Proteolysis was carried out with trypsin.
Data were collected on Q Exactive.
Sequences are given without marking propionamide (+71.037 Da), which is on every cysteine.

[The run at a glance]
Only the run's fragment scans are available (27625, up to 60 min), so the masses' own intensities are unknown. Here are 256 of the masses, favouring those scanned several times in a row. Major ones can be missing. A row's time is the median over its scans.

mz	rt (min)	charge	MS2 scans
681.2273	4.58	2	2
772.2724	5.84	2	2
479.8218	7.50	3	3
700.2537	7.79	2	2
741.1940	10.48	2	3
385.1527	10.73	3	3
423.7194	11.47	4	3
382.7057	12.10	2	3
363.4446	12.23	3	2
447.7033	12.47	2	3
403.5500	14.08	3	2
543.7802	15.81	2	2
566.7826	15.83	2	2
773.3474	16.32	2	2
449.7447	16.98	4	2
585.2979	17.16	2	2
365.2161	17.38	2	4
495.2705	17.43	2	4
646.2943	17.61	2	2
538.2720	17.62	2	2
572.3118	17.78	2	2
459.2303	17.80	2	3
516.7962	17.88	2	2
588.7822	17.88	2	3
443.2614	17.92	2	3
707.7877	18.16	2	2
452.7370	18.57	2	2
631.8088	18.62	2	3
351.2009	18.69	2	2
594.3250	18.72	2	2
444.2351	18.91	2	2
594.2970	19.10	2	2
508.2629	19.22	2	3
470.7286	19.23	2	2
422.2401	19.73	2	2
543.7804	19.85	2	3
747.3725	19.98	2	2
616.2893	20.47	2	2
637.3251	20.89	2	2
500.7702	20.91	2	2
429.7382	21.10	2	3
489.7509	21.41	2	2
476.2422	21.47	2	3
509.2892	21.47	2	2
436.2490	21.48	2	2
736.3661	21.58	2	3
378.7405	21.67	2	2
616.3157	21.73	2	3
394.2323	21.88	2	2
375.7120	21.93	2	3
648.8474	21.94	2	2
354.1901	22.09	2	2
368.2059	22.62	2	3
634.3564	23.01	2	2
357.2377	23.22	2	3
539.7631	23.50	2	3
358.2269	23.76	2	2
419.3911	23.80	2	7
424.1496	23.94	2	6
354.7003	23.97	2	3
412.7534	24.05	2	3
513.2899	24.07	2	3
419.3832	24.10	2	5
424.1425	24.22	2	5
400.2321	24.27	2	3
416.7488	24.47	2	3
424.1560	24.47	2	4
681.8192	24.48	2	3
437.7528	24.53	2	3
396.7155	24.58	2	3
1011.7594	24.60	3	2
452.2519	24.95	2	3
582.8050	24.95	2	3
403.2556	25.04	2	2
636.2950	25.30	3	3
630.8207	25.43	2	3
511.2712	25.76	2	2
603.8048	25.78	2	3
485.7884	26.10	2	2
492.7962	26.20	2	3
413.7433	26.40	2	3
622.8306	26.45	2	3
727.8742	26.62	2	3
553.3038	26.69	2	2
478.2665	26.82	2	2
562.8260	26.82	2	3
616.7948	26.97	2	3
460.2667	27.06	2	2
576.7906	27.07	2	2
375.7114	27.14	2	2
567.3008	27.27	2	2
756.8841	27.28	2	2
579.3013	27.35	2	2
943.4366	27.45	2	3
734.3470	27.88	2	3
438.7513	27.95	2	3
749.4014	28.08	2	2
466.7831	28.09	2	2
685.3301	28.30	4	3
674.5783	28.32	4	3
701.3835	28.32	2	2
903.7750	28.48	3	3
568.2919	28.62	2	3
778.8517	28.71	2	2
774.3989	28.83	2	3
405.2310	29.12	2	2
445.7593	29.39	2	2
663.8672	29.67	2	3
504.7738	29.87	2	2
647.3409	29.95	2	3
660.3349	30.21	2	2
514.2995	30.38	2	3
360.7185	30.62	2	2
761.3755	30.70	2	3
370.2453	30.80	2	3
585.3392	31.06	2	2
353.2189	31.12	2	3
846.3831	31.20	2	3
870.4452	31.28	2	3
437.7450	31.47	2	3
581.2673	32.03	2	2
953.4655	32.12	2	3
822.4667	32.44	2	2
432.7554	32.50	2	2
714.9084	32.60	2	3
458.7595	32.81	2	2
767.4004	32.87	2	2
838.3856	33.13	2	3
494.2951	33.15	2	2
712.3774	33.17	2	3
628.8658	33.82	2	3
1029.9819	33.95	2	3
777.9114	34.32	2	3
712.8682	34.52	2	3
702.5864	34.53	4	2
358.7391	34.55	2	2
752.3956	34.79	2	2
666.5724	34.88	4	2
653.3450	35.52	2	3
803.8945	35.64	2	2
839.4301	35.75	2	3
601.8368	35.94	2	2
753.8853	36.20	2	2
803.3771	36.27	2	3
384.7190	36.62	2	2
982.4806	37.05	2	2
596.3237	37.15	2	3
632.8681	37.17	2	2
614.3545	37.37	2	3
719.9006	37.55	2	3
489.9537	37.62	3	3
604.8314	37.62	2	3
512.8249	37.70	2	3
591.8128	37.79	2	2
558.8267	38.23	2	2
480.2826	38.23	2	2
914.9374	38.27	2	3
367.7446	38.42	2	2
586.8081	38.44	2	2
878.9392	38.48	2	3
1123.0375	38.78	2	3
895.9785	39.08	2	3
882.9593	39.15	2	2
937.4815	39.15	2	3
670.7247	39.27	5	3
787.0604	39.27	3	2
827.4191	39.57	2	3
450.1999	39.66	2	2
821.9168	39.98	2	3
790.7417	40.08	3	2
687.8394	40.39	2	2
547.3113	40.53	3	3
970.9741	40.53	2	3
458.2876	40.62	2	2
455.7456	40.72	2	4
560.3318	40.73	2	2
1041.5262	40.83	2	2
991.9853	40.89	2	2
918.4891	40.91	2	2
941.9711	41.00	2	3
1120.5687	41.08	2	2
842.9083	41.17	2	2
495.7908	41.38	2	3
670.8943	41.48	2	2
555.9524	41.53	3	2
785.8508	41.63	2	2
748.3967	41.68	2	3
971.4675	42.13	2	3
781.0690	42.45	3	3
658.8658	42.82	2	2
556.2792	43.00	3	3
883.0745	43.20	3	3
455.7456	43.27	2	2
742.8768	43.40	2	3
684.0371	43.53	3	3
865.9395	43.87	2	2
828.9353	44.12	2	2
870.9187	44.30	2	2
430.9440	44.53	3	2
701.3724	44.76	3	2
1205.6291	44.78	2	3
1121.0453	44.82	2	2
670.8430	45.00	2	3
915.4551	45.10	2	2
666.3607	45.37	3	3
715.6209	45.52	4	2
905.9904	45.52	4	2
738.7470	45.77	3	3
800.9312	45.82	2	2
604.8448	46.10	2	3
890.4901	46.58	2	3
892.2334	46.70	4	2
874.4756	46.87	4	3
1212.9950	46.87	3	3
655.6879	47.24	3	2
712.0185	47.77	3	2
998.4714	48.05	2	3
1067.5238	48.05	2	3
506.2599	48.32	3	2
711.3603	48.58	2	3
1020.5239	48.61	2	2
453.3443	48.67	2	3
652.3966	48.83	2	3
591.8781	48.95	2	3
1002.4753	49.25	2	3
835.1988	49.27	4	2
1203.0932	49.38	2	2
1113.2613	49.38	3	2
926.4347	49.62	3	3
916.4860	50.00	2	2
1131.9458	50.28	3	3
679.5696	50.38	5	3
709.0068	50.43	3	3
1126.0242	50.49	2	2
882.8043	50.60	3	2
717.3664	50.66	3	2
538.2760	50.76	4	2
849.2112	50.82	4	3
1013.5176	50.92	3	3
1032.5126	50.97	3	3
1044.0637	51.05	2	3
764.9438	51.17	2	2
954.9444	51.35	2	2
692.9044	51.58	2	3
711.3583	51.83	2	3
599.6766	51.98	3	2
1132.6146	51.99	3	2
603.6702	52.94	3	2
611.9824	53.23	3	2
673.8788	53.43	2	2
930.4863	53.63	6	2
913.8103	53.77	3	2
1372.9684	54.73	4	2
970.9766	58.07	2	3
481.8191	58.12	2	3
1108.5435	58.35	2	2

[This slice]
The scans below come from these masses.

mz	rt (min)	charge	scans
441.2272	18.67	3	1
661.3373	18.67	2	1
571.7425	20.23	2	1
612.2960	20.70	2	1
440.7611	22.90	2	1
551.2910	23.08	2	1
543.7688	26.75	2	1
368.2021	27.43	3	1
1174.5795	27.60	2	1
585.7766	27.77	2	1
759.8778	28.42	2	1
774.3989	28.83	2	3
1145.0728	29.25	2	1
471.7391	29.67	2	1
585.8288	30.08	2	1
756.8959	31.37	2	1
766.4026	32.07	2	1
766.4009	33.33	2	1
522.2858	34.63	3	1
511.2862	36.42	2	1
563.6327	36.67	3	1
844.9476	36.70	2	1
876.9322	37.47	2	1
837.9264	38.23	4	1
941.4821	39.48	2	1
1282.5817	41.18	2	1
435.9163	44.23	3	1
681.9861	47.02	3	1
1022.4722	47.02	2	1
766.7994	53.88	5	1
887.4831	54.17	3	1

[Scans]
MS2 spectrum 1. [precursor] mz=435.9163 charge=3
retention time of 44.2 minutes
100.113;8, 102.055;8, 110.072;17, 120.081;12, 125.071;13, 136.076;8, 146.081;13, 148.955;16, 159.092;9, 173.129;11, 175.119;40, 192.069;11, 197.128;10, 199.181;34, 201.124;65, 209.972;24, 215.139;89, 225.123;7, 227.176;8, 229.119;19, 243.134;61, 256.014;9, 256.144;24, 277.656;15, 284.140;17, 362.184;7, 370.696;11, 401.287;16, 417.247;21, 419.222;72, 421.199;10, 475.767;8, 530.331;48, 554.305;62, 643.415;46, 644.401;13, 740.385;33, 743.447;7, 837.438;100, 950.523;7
Peptide: IELLPWHLER 99%
Peaks accounted for: 837.438: y_6, 215.139: a_2, 419.222: y_6^2+, 554.305: y_4, 243.134: b_2, 175.119: y_1, 199.181: LL-CO internal, 740.385: y_5, 256.144: PW-CO internal, 417.247: y_3, 284.140: PW internal, 110.072: immonium H, 277.656: y_4^2+, 370.696: y_5^2+, 421.199: PWH internal, 159.092: immonium W, 227.176: LL internal, 102.055: immonium E, 475.767: y_7^2+, 225.123: b_2-H2O, 950.523: y_7, 362.184: y_5-NH3^2+

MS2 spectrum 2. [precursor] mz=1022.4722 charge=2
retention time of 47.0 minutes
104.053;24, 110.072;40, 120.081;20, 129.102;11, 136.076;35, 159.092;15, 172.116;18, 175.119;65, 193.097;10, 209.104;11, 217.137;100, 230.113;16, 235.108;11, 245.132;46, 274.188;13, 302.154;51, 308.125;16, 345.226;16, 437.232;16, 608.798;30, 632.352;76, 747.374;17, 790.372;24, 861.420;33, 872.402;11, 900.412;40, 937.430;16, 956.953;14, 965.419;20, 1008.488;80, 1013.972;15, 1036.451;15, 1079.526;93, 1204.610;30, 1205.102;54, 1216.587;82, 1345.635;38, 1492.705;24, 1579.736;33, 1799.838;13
Peptide: MIGYSFEHAFNDTWAVR 99%
Peaks accounted for: 217.137: a_2, 1079.526: y_9, 1216.587: y_10, 1008.488: y_8, 632.352: y_5, 175.119: y_1, 302.154: b_3, 245.132: b_2, 900.412: y_15^2+, 110.072: immonium H, 1345.635: y_11, 136.076: immonium Y, 1579.736: y_13, 861.420: y_7, 608.798: y_10^2+, 1492.705: y_12, 104.053: immonium M, 790.372: y_13^2+, 965.419: b_8, 120.081: immonium F, 747.374: y_6, 937.430: a_8, 345.226: y_3, 308.125: GYS internal, 1013.972: parent-NH3^2+, 1036.451: b_9, 159.092: immonium W, 956.953: y_16^2+, 1799.838: y_15, 274.188: y_2, 209.104: HA internal, 235.108: SF internal

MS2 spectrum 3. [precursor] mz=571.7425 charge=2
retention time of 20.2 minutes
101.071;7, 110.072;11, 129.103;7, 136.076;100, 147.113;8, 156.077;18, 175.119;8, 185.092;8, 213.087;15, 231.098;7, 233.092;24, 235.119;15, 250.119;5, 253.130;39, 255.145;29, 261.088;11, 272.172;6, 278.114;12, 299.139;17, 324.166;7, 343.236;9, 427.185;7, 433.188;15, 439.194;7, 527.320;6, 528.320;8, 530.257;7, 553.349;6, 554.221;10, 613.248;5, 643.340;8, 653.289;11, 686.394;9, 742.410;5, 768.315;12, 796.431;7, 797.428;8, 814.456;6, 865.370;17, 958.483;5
Peptide: YNPDVDDAPH 99%
Peaks accounted for: 136.076: immonium Y, 253.130: y_2, 156.077: y_1, 865.370: y_8, 433.188: y_8^2+, 213.087: PD internal, 235.119: y_2-H2O, 278.114: b_2, 768.315: y_7, 261.088: b_2-NH3, 653.289: y_6, 110.072: immonium H, 554.221: y_5, 185.092: PD-CO internal, 439.194: y_4, 324.166: y_3, 427.185: PDVD internal, 613.248: PDVDDA internal, 250.119: a_2

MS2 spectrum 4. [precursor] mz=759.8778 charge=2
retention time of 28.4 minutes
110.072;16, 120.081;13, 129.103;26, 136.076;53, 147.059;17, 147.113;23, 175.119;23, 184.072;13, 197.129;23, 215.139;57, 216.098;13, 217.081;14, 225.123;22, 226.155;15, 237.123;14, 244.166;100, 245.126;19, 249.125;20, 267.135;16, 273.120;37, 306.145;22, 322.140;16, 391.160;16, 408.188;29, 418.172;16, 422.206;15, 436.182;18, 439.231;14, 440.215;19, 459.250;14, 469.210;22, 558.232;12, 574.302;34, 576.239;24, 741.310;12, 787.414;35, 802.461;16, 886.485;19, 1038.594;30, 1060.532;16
Peptide: ELGGTCVNVGCVPK picked at isotope +1 90%
Peaks accounted for: 244.166: y_2, 215.139: a_2, 787.414: y_7, 574.302: y_5, 129.103: y_1-H2O, 147.113: y_1, 225.123: b_2-H2O, 886.485: y_8, 440.215: b_5-H2O, 1060.532: y_9, 226.155: y_2-H2O, 216.098: GGT internal

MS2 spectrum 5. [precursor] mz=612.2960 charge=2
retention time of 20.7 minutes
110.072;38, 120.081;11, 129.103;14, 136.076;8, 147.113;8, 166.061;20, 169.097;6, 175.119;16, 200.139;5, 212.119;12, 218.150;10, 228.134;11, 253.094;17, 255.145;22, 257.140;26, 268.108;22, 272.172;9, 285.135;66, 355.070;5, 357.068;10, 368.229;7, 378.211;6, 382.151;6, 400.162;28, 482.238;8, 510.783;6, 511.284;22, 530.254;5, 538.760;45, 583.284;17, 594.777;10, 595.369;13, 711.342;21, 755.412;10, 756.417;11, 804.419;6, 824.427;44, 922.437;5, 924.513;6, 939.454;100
Peptide: FHDLQTGYSR 99%
Peaks accounted for: 939.454: y_8, 285.135: b_2, 538.760: y_9^2+, 824.427: y_7, 110.072: immonium H, 400.162: b_3, 257.140: a_2, 711.342: y_6, 253.094: HD internal, 583.284: y_5, 175.119: y_1, 120.081: immonium F, 482.238: y_4, 136.076: immonium Y, 382.151: b_3-H2O

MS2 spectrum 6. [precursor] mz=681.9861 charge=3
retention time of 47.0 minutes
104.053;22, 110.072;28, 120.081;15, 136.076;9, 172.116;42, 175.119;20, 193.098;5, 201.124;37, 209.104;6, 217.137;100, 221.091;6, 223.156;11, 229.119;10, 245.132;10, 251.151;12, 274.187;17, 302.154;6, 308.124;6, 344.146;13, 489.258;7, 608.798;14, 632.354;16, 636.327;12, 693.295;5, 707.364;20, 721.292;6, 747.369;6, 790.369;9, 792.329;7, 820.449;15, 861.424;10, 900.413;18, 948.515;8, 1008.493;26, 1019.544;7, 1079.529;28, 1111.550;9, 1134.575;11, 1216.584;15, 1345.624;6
The same neutral mass as scan 2, in a different charge state and at about the same time. Shared peaks include that scan's y_7, y_8, y_9, y_10, y_10^2+, y_11, y_13^2+ and y_15^2+.
Peptide: MIGYSFEHAFNDTWAVR 99%
Peaks accounted for: 217.137: a_2, 1079.529: y_9, 110.072: immonium H, 1008.493: y_8, 104.053: immonium M, 175.119: y_1, 900.413: y_15^2+, 274.187: y_2, 632.354: y_5, 120.081: immonium F, 1216.584: y_10, 608.798: y_10^2+, 245.132: b_2, 861.424: y_7, 136.076: immonium Y, 790.369: y_13^2+, 308.124: GYS internal, 221.091: GY internal, 302.154: b_3, 209.104: HA internal, 1345.624: y_11, 193.098: GY-CO internal

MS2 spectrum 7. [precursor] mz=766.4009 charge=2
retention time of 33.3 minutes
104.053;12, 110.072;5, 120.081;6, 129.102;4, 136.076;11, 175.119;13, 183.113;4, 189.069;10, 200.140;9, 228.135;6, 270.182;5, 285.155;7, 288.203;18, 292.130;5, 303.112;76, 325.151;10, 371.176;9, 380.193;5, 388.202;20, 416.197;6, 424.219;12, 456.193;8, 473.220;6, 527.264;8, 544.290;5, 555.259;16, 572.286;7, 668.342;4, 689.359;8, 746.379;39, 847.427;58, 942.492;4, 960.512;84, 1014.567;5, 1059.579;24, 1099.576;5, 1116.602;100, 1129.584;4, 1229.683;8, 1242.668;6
Peptide: MGNIGVLTGSQGEIR 99%
Peaks accounted for: 1116.602: y_11, 960.512: y_9, 303.112: b_3, 847.427: y_8, 746.379: y_7, 1059.579: y_10, 388.202: a_4, 288.203: y_2, 555.259: b_6-NH3, 175.119: y_1, 104.053: immonium M, 424.219: y_8^2+, 189.069: b_2, 200.140: NI-CO internal, 456.193: b_5-NH3, 1229.683: y_12, 689.359: y_6, 285.155: GNI internal, 572.286: b_6, 473.220: b_5, 416.197: b_4, 228.135: NI internal, 270.182: IGV internal, 544.290: a_6, 1099.576: y_11-NH3, 668.342: b_7-NH3

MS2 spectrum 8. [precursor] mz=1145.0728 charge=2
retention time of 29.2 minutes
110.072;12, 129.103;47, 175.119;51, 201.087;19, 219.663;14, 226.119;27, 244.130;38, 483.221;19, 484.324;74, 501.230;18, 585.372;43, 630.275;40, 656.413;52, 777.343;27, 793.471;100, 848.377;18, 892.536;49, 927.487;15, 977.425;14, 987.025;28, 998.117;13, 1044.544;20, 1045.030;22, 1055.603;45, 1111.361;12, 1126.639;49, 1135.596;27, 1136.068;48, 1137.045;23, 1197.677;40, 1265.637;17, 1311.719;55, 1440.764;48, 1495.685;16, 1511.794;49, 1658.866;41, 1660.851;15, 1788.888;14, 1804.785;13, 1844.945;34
Peptide: AEDKGEFAENAAYVHATPVIR picked at isotope +1 99%
Peaks accounted for: 793.471: y_7, 484.324: y_4, 1311.719: y_12, 656.413: y_6, 175.119: y_1, 892.536: y_8, 1511.794: y_14, 1126.639: y_10, 1136.068: parent-NH3^2+, 1440.764: y_13, 1055.603: y_9, 585.372: y_5, 1658.866: y_15, 1197.677: y_11, 630.275: b_6, 244.130: DK internal, 1844.945: y_17, 987.025: y_18^2+, 777.343: b_7, 201.087: b_2, 483.221: b_5-H2O, 501.230: b_5, 848.377: b_8, 1495.685: b_14, 977.425: b_9, 110.072: immonium H

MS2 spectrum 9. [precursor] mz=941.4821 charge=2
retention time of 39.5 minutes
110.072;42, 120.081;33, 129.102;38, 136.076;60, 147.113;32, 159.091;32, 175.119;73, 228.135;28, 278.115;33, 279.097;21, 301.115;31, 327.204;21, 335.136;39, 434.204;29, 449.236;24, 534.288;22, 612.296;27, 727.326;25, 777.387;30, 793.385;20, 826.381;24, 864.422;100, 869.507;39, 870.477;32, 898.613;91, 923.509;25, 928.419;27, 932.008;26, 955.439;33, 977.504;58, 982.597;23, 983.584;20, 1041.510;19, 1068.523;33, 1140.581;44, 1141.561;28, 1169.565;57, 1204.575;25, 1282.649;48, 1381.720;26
Peptide: ISNGEVLTLEVDYSNTK 99%
Peaks accounted for: 136.076: immonium Y, 1169.565: y_10, 1282.649: y_11, 129.102: y_1-H2O, 1068.523: y_9, 955.439: y_8, 147.113: y_1, 301.115: NGE internal, 612.296: y_5, 1381.720: y_12, 727.326: y_6, 826.381: y_7, 449.236: y_4

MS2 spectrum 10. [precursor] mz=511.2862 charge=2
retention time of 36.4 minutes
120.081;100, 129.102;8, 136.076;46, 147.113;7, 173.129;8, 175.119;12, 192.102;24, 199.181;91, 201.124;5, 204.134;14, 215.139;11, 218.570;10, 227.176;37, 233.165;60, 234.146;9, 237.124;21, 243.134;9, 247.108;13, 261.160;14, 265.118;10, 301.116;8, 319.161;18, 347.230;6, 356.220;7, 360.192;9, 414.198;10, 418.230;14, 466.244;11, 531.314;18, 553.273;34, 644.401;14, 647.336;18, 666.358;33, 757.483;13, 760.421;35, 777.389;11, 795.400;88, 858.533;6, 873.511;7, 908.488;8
Peptide: LIELSGFSR 99%
Peaks accounted for: 120.081: immonium F, 199.181: a_2, 795.400: y_7, 227.176: b_2, 760.421: b_7, 553.273: y_5, 666.358: y_6, 175.119: y_1, 777.389: y_7-H2O, 215.139: IE-CO internal, 466.244: y_4, 243.134: IE internal, 173.129: LS-CO internal, 908.488: y_8, 356.220: b_3, 201.124: LS internal

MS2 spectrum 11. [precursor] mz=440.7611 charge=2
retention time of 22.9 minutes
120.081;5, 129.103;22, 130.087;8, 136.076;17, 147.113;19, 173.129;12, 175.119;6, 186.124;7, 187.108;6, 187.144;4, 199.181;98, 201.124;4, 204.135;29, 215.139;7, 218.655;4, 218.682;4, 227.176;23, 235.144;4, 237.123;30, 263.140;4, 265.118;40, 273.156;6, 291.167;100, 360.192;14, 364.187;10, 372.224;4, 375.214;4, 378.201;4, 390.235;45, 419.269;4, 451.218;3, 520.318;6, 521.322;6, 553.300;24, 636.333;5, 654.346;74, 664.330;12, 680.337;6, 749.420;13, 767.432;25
Peptide: ILTYVSGK 99%
Peaks accounted for: 291.167: y_3, 199.181: a_2, 654.346: y_6, 390.235: y_4, 265.118: TY internal, 237.123: TY-CO internal, 204.135: y_2, 767.432: y_7, 553.300: y_5, 227.176: b_2, 129.103: y_1-H2O, 147.113: y_1, 136.076: immonium Y, 360.192: LTY-H2O internal, 749.420: y_7-H2O, 364.187: TYV internal, 130.087: y_1-NH3, 186.124: y_2-H2O, 215.139: LT internal, 273.156: y_3-H2O, 187.108: y_2-NH3, 636.333: y_6-H2O, 235.144: YV-CO internal, 187.144: LT-CO internal, 375.214: y_7-H2O^2+, 372.224: y_4-H2O, 263.140: YV internal, 378.201: LTY internal, 451.218: TYVS internal

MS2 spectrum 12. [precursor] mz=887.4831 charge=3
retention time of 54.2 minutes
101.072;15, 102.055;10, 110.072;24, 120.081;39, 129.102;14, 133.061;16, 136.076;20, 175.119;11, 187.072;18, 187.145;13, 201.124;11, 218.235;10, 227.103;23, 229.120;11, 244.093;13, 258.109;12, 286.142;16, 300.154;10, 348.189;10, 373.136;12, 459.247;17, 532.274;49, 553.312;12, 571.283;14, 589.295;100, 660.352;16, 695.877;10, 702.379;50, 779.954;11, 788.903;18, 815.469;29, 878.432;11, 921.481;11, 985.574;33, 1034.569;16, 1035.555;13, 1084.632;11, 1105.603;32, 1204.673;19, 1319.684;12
Peptide: GQTVLHGIDLAVDAGEVVAIIGPSGSGK 90%
Peaks accounted for: 589.295: y_7, 702.379: y_8, 532.274: y_6, 985.574: y_11, 1105.603: b_11, 815.469: y_9, 110.072: immonium H, 1204.673: b_12, 187.072: DA internal, 788.903: b_16^2+, 660.352: b_13^2+, 286.142: GID internal, 1034.569: b_10, 101.072: immonium Q, 129.102: y_1-H2O, 571.283: y_7-H2O, 244.093: DAG internal, 373.136: DAGE internal, 258.109: AGE internal, 921.481: b_9, 1084.632: y_12, 201.124: TV internal, 229.120: ID internal, 695.877: b_14^2+, 348.189: y_4, 300.154: DLA internal, 102.055: immonium E

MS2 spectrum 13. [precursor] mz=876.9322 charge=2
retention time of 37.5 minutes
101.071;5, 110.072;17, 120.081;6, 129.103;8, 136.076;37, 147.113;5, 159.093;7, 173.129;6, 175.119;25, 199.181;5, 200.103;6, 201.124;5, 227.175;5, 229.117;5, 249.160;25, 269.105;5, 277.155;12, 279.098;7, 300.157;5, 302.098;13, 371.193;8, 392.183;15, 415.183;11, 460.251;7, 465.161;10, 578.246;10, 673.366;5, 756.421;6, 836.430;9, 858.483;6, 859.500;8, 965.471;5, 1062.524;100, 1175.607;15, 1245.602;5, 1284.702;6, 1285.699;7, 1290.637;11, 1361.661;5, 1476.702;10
Peptide: LYDADLPEYNVAVDR 90%
Peaks accounted for: 1062.524: y_9, 136.076: immonium Y, 249.160: a_2, 175.119: y_1, 392.183: b_3, 1175.607: y_10, 302.098: DAD internal, 277.155: b_2, 1290.637: y_11, 415.183: DADL internal, 1476.702: y_13, 465.161: YDAD internal, 578.246: b_5, 836.430: y_7, 279.098: YD internal, 460.251: y_4, 201.124: DL-CO internal, 673.366: y_6, 1361.661: y_12, 300.157: ADL internal, 965.471: y_8, 229.117: DL internal

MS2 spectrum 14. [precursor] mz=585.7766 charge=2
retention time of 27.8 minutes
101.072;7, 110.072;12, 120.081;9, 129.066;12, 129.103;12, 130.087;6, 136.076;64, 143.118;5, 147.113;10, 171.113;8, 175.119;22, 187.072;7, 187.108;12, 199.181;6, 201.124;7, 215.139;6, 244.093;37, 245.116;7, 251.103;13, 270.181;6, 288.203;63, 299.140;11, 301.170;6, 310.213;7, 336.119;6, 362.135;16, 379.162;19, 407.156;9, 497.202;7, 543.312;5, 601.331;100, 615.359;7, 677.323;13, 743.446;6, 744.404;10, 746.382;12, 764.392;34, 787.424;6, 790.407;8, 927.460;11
Peptide: AGDYYPTDLR 99%
Peaks accounted for: 601.331: y_5, 136.076: immonium Y, 288.203: y_2, 244.093: b_3, 764.392: y_6, 175.119: y_1, 379.162: a_4, 746.382: y_6-H2O, 129.066: b_2, 927.460: y_7, 407.156: b_4, 101.072: a_2, 336.119: GDY internal, 301.170: y_5^2+

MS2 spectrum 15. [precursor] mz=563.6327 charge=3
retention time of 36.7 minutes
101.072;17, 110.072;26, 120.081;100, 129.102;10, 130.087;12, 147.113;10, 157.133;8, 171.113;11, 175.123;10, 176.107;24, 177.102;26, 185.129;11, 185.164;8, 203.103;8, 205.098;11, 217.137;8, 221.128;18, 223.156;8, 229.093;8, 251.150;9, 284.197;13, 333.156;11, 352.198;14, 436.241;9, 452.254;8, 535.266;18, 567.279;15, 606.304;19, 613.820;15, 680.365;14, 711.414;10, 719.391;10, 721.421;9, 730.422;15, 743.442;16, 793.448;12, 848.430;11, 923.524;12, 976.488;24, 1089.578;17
Peptide: FTTIHIQELACVSR 99%
Peaks accounted for: 120.081: immonium F, 110.072: immonium H, 976.488: y_8, 606.304: y_5, 221.128: a_2, 535.266: y_4, 101.072: immonium Q, 1089.578: y_9, 613.820: y_10^2+, 352.198: TIH internal, 185.129: LA internal, 848.430: y_7, 719.391: y_6, 251.150: IH internal, 223.156: IH-CO internal, 203.103: TT internal, 157.133: LA-CO internal

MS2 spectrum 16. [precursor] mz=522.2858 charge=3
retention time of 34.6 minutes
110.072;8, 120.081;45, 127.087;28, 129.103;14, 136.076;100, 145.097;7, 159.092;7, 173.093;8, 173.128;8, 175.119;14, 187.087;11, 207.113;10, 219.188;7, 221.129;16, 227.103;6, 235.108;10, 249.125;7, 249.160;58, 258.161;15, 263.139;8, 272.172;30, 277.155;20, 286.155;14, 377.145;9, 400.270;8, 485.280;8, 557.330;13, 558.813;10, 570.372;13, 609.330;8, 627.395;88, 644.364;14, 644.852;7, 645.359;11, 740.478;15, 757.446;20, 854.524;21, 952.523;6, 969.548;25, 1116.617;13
Peptide: IYATFDNIGGLKPR 90%
Peaks accounted for: 136.076: immonium Y, 627.395: y_6, 249.160: a_2, 120.081: immonium F, 272.172: y_2, 969.548: y_9, 854.524: y_8, 277.155: b_2, 221.129: TF-CO internal, 740.478: y_7, 175.119: y_1, 570.372: y_5, 1116.617: y_10, 645.359: y_12^2+ M+1, 207.113: YA-CO internal, 558.813: y_10^2+, 235.108: YA internal, 377.145: FDN internal, 173.093: AT internal, 609.330: y_11^2+, 400.270: y_3, 485.280: y_9^2+, 249.125: TF internal, 644.852: y_12^2+, 145.097: AT-CO internal, 952.523: y_9-NH3

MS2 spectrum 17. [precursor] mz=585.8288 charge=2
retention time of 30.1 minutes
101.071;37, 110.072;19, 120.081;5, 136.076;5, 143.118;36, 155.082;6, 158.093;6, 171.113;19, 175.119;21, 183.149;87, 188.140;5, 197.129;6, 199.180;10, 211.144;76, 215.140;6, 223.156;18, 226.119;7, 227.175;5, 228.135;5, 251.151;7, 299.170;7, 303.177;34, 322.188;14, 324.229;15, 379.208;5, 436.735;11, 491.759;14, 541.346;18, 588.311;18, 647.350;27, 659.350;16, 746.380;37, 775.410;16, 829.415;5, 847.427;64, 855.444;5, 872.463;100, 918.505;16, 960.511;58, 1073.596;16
Peptide: PLLTSAGIDAGR 99%
Peaks accounted for: 183.149: a_2, 211.144: b_2, 847.427: y_9, 960.511: y_10, 746.380: y_8, 143.118: GI-CO internal, 303.177: y_3, 175.119: y_1, 171.113: GI internal, 588.311: y_6, 1073.596: y_11, 659.350: y_7, 324.229: b_3, 199.180: LL-CO internal, 197.129: LT-H2O internal, 158.093: y_1-NH3, 215.140: LT internal, 829.415: y_9-H2O, 227.175: LL internal

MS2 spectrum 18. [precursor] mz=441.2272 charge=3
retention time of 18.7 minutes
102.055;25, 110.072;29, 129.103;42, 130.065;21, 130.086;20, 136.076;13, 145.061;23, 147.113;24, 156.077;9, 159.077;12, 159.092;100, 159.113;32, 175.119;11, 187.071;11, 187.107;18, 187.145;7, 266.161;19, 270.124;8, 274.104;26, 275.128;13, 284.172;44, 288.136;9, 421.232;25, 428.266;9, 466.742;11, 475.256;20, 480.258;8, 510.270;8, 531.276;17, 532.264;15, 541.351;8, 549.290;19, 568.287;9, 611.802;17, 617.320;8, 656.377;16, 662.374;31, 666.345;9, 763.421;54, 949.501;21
Peptide: VSGEWTIQHHK 99%
Peaks accounted for: 159.092: immonium W, 763.421: y_6, 284.172: y_2, 129.103: y_1-H2O, 159.113: a_2, 662.374: y_5, 110.072: immonium H, 274.104: SGE internal, 102.055: immonium E, 421.232: y_3, 147.113: y_1, 145.061: SG internal, 949.501: y_7, 475.256: y_7^2+, 130.086: y_1-NH3, 266.161: y_2-H2O, 549.290: y_4, 187.107: b_2, 611.802: y_10^2+, 531.276: y_4-H2O, 532.264: y_4-NH3, 275.128: HH internal, 159.077: GE-CO internal, 466.742: y_7-NH3^2+, 187.071: GE internal, 288.136: WT internal, 568.287: y_9^2+, 270.124: WT-H2O internal, 480.258: TIQH internal

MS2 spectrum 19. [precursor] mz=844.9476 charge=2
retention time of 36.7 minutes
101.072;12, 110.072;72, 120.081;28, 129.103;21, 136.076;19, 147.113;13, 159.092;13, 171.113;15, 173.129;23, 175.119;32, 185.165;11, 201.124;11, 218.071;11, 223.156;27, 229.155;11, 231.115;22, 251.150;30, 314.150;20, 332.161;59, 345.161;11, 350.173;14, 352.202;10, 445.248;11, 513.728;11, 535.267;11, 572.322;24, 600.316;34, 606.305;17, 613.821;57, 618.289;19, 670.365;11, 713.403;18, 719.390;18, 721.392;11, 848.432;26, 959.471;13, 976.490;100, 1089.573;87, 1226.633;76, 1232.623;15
Same neutral mass as scan 15, in a different charge state and at about the same time. Recurring here: scan 15's y_4, y_5, y_6, y_7, y_8, y_9 and y_10^2+.
Peptide: FTTIHIQELACVSR 99%
Peaks accounted for: 976.490: y_8, 1089.573: y_9, 1226.633: y_10, 110.072: immonium H, 332.161: b_3-H2O, 613.821: y_10^2+, 600.316: b_5, 175.119: y_1, 251.150: IH internal, 120.081: immonium F, 223.156: IH-CO internal, 848.432: y_7, 572.322: a_5, 231.115: b_2-H2O, 719.390: y_6, 713.403: b_6, 606.305: y_5, 350.173: b_3, 959.471: y_8-NH3, 101.072: immonium Q, 345.161: ACV internal, 670.365: y_11^2+, 535.267: y_4, 445.248: b_4-H2O

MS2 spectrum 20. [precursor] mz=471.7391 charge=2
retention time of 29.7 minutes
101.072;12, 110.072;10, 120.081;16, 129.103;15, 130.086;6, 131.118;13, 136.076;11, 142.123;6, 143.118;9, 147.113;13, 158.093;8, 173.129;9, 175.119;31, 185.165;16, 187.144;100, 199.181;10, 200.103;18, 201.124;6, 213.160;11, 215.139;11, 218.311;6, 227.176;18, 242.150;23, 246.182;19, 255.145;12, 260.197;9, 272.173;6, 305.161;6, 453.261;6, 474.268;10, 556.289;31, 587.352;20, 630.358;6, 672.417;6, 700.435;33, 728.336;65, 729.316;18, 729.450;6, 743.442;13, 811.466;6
Peptide: TIGDAYFR 90%
Peaks accounted for: 187.144: a_2, 728.336: y_6, 556.289: y_4, 175.119: y_1, 120.081: immonium F, 136.076: immonium Y, 215.139: b_2, 158.093: y_1-NH3, 305.161: y_2-NH3

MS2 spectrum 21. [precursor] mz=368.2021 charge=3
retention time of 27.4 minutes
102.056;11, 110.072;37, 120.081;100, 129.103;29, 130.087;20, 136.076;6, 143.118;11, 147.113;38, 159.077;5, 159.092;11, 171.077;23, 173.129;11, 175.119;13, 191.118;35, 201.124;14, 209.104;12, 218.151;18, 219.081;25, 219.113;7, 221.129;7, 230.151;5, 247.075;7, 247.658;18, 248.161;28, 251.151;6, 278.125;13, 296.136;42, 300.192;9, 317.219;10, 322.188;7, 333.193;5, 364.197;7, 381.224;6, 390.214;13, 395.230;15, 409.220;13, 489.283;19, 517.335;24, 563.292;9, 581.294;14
Peptide: SAHLLGEFTK 99%
Peaks accounted for: 120.081: immonium F, 296.136: b_3, 147.113: y_1, 110.072: immonium H, 129.103: y_1-H2O, 248.161: y_2, 130.087: y_1-NH3, 395.230: y_3, 581.294: y_5, 409.220: b_4, 278.125: b_3-H2O, 209.104: AH internal, 102.056: immonium E, 322.188: AHL internal, 251.151: HL internal, 381.224: a_4, 230.151: y_2-H2O, 159.077: b_2

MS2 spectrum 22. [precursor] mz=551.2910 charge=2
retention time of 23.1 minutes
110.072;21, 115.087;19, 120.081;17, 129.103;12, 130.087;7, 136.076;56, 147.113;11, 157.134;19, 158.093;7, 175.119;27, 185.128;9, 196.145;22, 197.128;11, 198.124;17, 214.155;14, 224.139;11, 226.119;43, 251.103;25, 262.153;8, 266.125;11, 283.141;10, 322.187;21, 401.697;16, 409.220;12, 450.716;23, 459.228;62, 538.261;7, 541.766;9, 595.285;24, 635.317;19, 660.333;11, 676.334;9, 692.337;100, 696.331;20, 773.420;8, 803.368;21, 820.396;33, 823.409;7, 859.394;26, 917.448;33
Peptide: LAPQGPEFSR 99%
Peaks accounted for: 692.337: y_6, 459.228: y_8^2+, 226.119: PQ internal, 917.448: y_8, 820.396: y_7, 175.119: y_1, 450.716: y_8-NH3^2+, 803.368: y_7-NH3, 635.317: y_5, 157.134: a_2, 120.081: immonium F, 198.124: PQ-CO internal, 401.697: y_7-H2O^2+, 409.220: y_3, 283.141: PQG internal, 185.128: b_2, 676.334: b_7-NH3, 262.153: y_2, 538.261: y_4, 158.093: y_1-NH3

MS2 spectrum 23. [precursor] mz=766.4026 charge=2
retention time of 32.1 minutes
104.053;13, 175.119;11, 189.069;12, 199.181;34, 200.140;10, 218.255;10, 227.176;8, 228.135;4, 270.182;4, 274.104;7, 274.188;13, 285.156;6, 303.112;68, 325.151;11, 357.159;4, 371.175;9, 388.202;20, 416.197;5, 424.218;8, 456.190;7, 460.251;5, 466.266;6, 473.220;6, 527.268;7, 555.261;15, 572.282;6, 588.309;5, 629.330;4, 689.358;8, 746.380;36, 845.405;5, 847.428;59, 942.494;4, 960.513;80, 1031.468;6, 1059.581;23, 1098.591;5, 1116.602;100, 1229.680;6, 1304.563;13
The same precursor as scan 7. The peaks in common include scan 7's y_6, y_7, y_8, y_8^2+, y_9, y_10, y_11 and y_12.
Peptide: MGNIGVLTGSQGEIR 99%
Peaks accounted for: 1116.602: y_11, 960.513: y_9, 303.112: b_3, 847.428: y_8, 746.380: y_7, 1059.581: y_10, 388.202: a_4, 555.261: b_6-NH3, 104.053: immonium M, 189.069: b_2, 175.119: y_1, 200.140: NI-CO internal, 424.218: y_8^2+, 689.358: y_6, 456.190: b_5-NH3, 1229.680: y_12, 285.156: GNI internal, 572.282: b_6, 473.220: b_5, 416.197: b_4, 1098.591: y_11-H2O, 942.494: y_9-H2O, 228.135: NI internal, 270.182: IGV internal

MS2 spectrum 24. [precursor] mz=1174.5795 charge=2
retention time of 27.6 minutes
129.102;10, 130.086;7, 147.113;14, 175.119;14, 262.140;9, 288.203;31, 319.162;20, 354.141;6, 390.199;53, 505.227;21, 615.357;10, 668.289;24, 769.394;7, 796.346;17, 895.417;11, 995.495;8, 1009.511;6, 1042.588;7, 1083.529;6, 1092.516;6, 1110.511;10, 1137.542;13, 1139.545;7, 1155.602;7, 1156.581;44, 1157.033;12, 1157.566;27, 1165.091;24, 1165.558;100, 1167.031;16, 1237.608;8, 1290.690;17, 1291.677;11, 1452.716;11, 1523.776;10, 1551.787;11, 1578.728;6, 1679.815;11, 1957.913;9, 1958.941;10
Peptide: QGNAIERPEIESQVQYDAGDK picked at isotope +1 90%
Peaks accounted for: 1165.558: parent-NH3^2+, 390.199: y_4, 668.289: y_6, 505.227: y_5, 319.162: y_3, 796.346: y_7, 147.113: y_1, 895.417: y_8, 1452.716: b_13, 1551.787: b_14, 1679.815: b_15, 1110.511: y_10, 1523.776: a_14, 1958.941: y_17-H2O, 129.102: y_1-H2O, 262.140: y_2, 1957.913: b_17, 1237.608: b_11, 995.495: b_9, 769.394: b_7, 130.086: y_1-NH3, 1578.728: y_14, 1092.516: y_10-H2O, 354.141: b_4-NH3

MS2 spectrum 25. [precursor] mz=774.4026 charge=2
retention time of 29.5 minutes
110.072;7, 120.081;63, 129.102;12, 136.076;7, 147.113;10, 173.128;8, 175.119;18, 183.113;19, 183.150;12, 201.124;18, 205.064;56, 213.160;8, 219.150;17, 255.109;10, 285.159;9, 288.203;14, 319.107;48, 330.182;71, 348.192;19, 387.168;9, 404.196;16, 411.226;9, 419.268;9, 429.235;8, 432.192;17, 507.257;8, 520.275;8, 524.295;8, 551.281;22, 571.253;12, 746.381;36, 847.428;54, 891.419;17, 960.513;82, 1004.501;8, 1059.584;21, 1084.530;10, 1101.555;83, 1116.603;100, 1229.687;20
Compared with scan 23, the neutral mass is about 16.00 Da heavier. Shared peaks include that scan's y_1, y_7, y_8, y_9, y_10, y_11 and y_12. Shifted by that mass: scan 23's b_2 to 205.064, b_3 to 319.107, b_4 to 432.192.
Peptide: M[Oxidation]GNIGVLTGSQGEIR 90%
Peaks accounted for: 1116.603: y_11, 960.513: y_9, 205.064: b_2, 847.428: y_8, 319.107: b_3, 746.381: y_7, 1059.584: y_10, 1229.687: y_12, 175.119: y_1, 432.192: b_4, 404.196: a_4, 288.203: y_2, 571.253: b_6-NH3, 255.109: b_3-CH4SO, 213.160: VL internal

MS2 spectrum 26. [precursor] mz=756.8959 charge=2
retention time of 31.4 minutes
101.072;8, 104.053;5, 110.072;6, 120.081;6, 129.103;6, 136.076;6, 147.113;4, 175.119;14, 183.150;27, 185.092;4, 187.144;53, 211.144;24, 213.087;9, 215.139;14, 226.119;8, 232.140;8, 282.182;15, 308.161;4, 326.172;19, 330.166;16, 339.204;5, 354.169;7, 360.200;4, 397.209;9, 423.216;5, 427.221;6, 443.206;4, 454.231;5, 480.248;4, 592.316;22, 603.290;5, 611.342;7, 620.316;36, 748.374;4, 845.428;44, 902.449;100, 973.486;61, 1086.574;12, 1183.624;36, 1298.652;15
Peptide: TIDPLAGPQPYQGR 99%
Peaks accounted for: 902.449: y_8, 973.486: y_9, 187.144: a_2, 845.428: y_7, 1183.624: y_11, 620.316: y_5, 183.150: PL-CO internal, 211.144: PL internal, 592.316: y_11^2+, 326.172: IDP internal, 330.166: b_3, 1298.652: y_12, 282.182: PLA internal, 175.119: y_1, 215.139: b_2, 1086.574: y_10, 397.209: DPLA internal, 213.087: DP internal, 101.072: immonium Q, 226.119: PQ internal, 232.140: y_2, 611.342: b_6, 427.221: b_4, 136.076: immonium Y, 339.204: PLAG internal, 423.216: y_7^2+, 603.290: y_5-NH3, 360.200: y_3, 185.092: DP-CO internal, 748.374: y_6

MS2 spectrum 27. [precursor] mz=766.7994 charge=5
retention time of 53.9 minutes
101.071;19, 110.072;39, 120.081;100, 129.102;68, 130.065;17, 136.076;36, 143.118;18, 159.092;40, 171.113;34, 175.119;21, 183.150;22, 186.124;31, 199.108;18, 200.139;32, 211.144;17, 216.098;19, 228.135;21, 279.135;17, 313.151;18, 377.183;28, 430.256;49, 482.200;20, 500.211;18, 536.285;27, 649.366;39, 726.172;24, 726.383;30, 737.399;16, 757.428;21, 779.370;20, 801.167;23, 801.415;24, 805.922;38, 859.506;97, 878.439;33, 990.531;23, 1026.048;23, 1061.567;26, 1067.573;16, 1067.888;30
Peptide: FGPTNIWDTAAGHAVAVAAGAQIHDWQGKPLLYTPR 90%
Peaks accounted for: 120.081: immonium F, 859.506: y_7, 430.256: y_7^2+, 159.092: immonium W, 110.072: immonium H, 649.366: y_5, 805.922: y_13^2+, 136.076: immonium Y, 171.113: AV internal, 200.139: NI-CO internal, 186.124: GK internal, 536.285: y_4, 1061.567: y_19^2+, 990.531: y_17^2+, 1026.048: y_18^2+, 183.150: PL-CO internal, 175.119: y_1, 228.135: NI internal, 216.098: TN internal, 101.071: immonium Q, 199.108: PT internal, 313.151: PTN internal, 143.118: AV-CO internal, 500.211: b_5-NH3, 211.144: PL internal, 737.399: y_12^2+

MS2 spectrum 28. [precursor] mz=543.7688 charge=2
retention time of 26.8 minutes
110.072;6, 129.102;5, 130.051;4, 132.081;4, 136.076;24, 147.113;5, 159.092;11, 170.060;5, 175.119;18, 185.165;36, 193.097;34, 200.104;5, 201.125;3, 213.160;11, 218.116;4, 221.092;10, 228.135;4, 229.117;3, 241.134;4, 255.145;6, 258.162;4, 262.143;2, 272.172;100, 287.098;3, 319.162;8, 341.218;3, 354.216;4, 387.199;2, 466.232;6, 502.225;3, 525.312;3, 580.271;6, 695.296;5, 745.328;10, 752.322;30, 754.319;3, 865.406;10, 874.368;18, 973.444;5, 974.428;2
Peptide: IVEGWDDPR 90%
Peaks accounted for: 272.172: y_2, 185.165: a_2, 175.119: y_1, 874.368: y_7, 213.160: b_2, 159.092: immonium W, 745.328: y_6, 255.145: y_2-NH3, 973.444: y_8, 229.117: VE internal, 502.225: y_4, 201.125: VE-CO internal, 387.199: y_3
Probably mixed in: GYIGDNFGDK (2+, m/z 543.25): 147.113: y_1, 221.092: b_2, 319.162: y_3, 466.232: y_4, 580.271: y_5, 695.296: y_6, 752.322: y_7, 865.406: y_8

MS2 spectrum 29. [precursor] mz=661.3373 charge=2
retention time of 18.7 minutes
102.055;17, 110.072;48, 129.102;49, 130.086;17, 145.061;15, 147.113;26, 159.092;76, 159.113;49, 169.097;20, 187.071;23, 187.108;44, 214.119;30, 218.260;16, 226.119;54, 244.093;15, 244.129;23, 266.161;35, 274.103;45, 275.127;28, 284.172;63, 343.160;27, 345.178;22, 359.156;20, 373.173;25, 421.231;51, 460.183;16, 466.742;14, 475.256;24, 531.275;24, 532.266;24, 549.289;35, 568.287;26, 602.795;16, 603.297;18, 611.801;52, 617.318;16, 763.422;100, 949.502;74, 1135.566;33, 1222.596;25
Same neutral mass as scan 18, in a different charge state and at about the same time. The peaks in common include scan 18's y_2, y_3, y_4, y_6, y_7, y_7^2+, y_9^2+ and y_10^2+.
Peptide: VSGEWTIQHHK 99%
Peaks accounted for: 763.422: y_6, 159.092: immonium W, 949.502: y_7, 284.172: y_2, 226.119: b_3-H2O, 611.801: y_10^2+, 421.231: y_3, 159.113: a_2, 129.102: y_1-H2O, 110.072: immonium H, 274.103: SGE internal, 187.108: b_2, 266.161: y_2-H2O, 549.289: y_4, 1135.566: y_9, 275.127: HH internal, 568.287: y_9^2+, 147.113: y_1, 373.173: b_4, 1222.596: y_10, 475.256: y_7^2+, 532.266: y_4-NH3, 244.129: b_3, 187.071: GE internal, 345.178: a_4, 169.097: b_2-H2O, 603.297: y_10-H2O^2+ M+1, 102.055: immonium E, 130.086: y_1-NH3, 602.795: y_10-H2O^2+, 460.183: SGEW internal, 145.061: SG internal, 466.742: y_7-NH3^2+

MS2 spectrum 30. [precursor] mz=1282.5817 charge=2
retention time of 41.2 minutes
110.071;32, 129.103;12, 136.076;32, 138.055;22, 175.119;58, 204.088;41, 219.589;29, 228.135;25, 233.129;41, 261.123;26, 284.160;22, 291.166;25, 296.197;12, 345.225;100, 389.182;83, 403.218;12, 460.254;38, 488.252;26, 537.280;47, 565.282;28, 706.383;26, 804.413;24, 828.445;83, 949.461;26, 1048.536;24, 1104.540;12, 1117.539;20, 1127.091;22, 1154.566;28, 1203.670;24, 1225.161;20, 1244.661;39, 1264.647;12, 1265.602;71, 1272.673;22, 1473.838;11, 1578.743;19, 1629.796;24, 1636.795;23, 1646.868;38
Peptide: GELNYADGNFSYQNWNSAQLSGK picked at isotope +1 45% / another sequence or form 55%
Peaks accounted for: 136.076: immonium Y, 291.166: y_3, 804.413: y_8, 1629.796: y_14, 1104.540: y_10, 129.103: y_1-H2O

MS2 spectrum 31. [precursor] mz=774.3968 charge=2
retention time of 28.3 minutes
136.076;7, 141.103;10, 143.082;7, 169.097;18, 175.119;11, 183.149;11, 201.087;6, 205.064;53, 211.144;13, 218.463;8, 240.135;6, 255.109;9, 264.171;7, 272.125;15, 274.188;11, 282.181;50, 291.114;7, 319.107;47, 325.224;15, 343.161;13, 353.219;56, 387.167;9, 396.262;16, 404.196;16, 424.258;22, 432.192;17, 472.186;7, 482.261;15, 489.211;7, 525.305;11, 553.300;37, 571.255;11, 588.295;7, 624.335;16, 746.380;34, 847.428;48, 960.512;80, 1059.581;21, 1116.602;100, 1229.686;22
The same precursor as scan 25. The peaks in common include scan 25's b_4, y_1, y_7, y_8, y_9, y_10, y_11 and y_12.
Peptide: M[Oxidation]GNIGVLTGSQGEIR 99%
Peaks accounted for: 1116.602: y_11, 960.512: y_9, 205.064: b_2, 847.428: y_8, 319.107: b_3, 746.380: y_7, 1229.686: y_12, 1059.581: y_10, 432.192: b_4, 404.196: a_4, 175.119: y_1, 571.255: b_6-NH3, 255.109: b_3-CH4SO, 291.114: a_3, 472.186: b_5-NH3, 489.211: b_5

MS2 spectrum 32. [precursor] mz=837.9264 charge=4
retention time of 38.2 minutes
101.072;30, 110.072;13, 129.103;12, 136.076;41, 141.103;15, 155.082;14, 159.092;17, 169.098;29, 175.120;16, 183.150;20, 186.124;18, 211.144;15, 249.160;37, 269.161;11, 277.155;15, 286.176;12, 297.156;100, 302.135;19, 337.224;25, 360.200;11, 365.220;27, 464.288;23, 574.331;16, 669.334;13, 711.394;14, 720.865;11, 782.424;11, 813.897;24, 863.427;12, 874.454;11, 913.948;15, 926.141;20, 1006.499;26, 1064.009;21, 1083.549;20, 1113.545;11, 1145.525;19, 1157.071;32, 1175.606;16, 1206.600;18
Peptide: YLPAQPGPIVSVDGQTVGEHQGLMYHTLGQR 99%
Peaks accounted for: 297.156: PAQ internal, 136.076: immonium Y, 249.160: a_2, 1157.071: y_21^2+, 101.072: immonium Q, 169.098: PA internal, 365.220: PGPI internal, 1006.499: y_18^2+, 813.897: y_14^2+, 464.288: PGPIV internal, 1064.009: y_19^2+, 926.141: y_26^3+, 183.150: LP-CO internal, 302.135: SVD internal, 1206.600: y_22^2+, 1175.606: y_10, 574.331: y_5, 175.120: y_1, 141.103: PA-CO internal, 277.155: b_2, 913.948: y_16^2+, 211.144: LP internal, 155.082: PG internal, 711.394: y_6, 110.072: immonium H, 863.427: y_15^2+, 286.176: VSV internal, 360.200: y_3, 1113.545: y_20^2+, 874.454: y_7, 720.865: y_12^2+

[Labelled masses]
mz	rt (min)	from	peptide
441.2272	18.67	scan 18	VSGEWTIQHHK
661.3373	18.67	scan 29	VSGEWTIQHHK
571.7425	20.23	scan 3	YNPDVDDAPH
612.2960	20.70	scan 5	FHDLQTGYSR
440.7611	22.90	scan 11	ILTYVSGK
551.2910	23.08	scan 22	LAPQGPEFSR
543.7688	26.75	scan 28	IVEGWDDPR
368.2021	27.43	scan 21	SAHLLGEFTK
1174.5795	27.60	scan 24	QGNAIERPEIESQVQYDAGDK picked at isotope +1
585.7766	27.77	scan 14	AGDYYPTDLR
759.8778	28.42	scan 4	ELGGTCVNVGCVPK picked at isotope +1
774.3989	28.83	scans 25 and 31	M[Oxidation]GNIGVLTGSQGEIR
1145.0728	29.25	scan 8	AEDKGEFAENAAYVHATPVIR picked at isotope +1
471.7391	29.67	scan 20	TIGDAYFR
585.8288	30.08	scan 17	PLLTSAGIDAGR
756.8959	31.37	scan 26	TIDPLAGPQPYQGR
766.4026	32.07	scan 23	MGNIGVLTGSQGEIR
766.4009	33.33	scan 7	MGNIGVLTGSQGEIR
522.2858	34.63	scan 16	IYATFDNIGGLKPR
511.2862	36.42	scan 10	LIELSGFSR
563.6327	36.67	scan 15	FTTIHIQELACVSR
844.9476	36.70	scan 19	FTTIHIQELACVSR
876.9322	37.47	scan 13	LYDADLPEYNVAVDR
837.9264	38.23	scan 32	YLPAQPGPIVSVDGQTVGEHQGLMYHTLGQR
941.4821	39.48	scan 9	ISNGEVLTLEVDYSNTK
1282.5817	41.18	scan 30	GELNYADGNFSYQNWNSAQLSGK picked at isotope +1 (only a guess)
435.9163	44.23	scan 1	IELLPWHLER
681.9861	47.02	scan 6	MIGYSFEHAFNDTWAVR
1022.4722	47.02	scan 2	MIGYSFEHAFNDTWAVR
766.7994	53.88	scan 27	FGPTNIWDTAAGHAVAVAAGAQIHDWQGKPLLYTPR
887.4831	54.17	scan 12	GQTVLHGIDLAVDAGEVVAIIGPSGSGK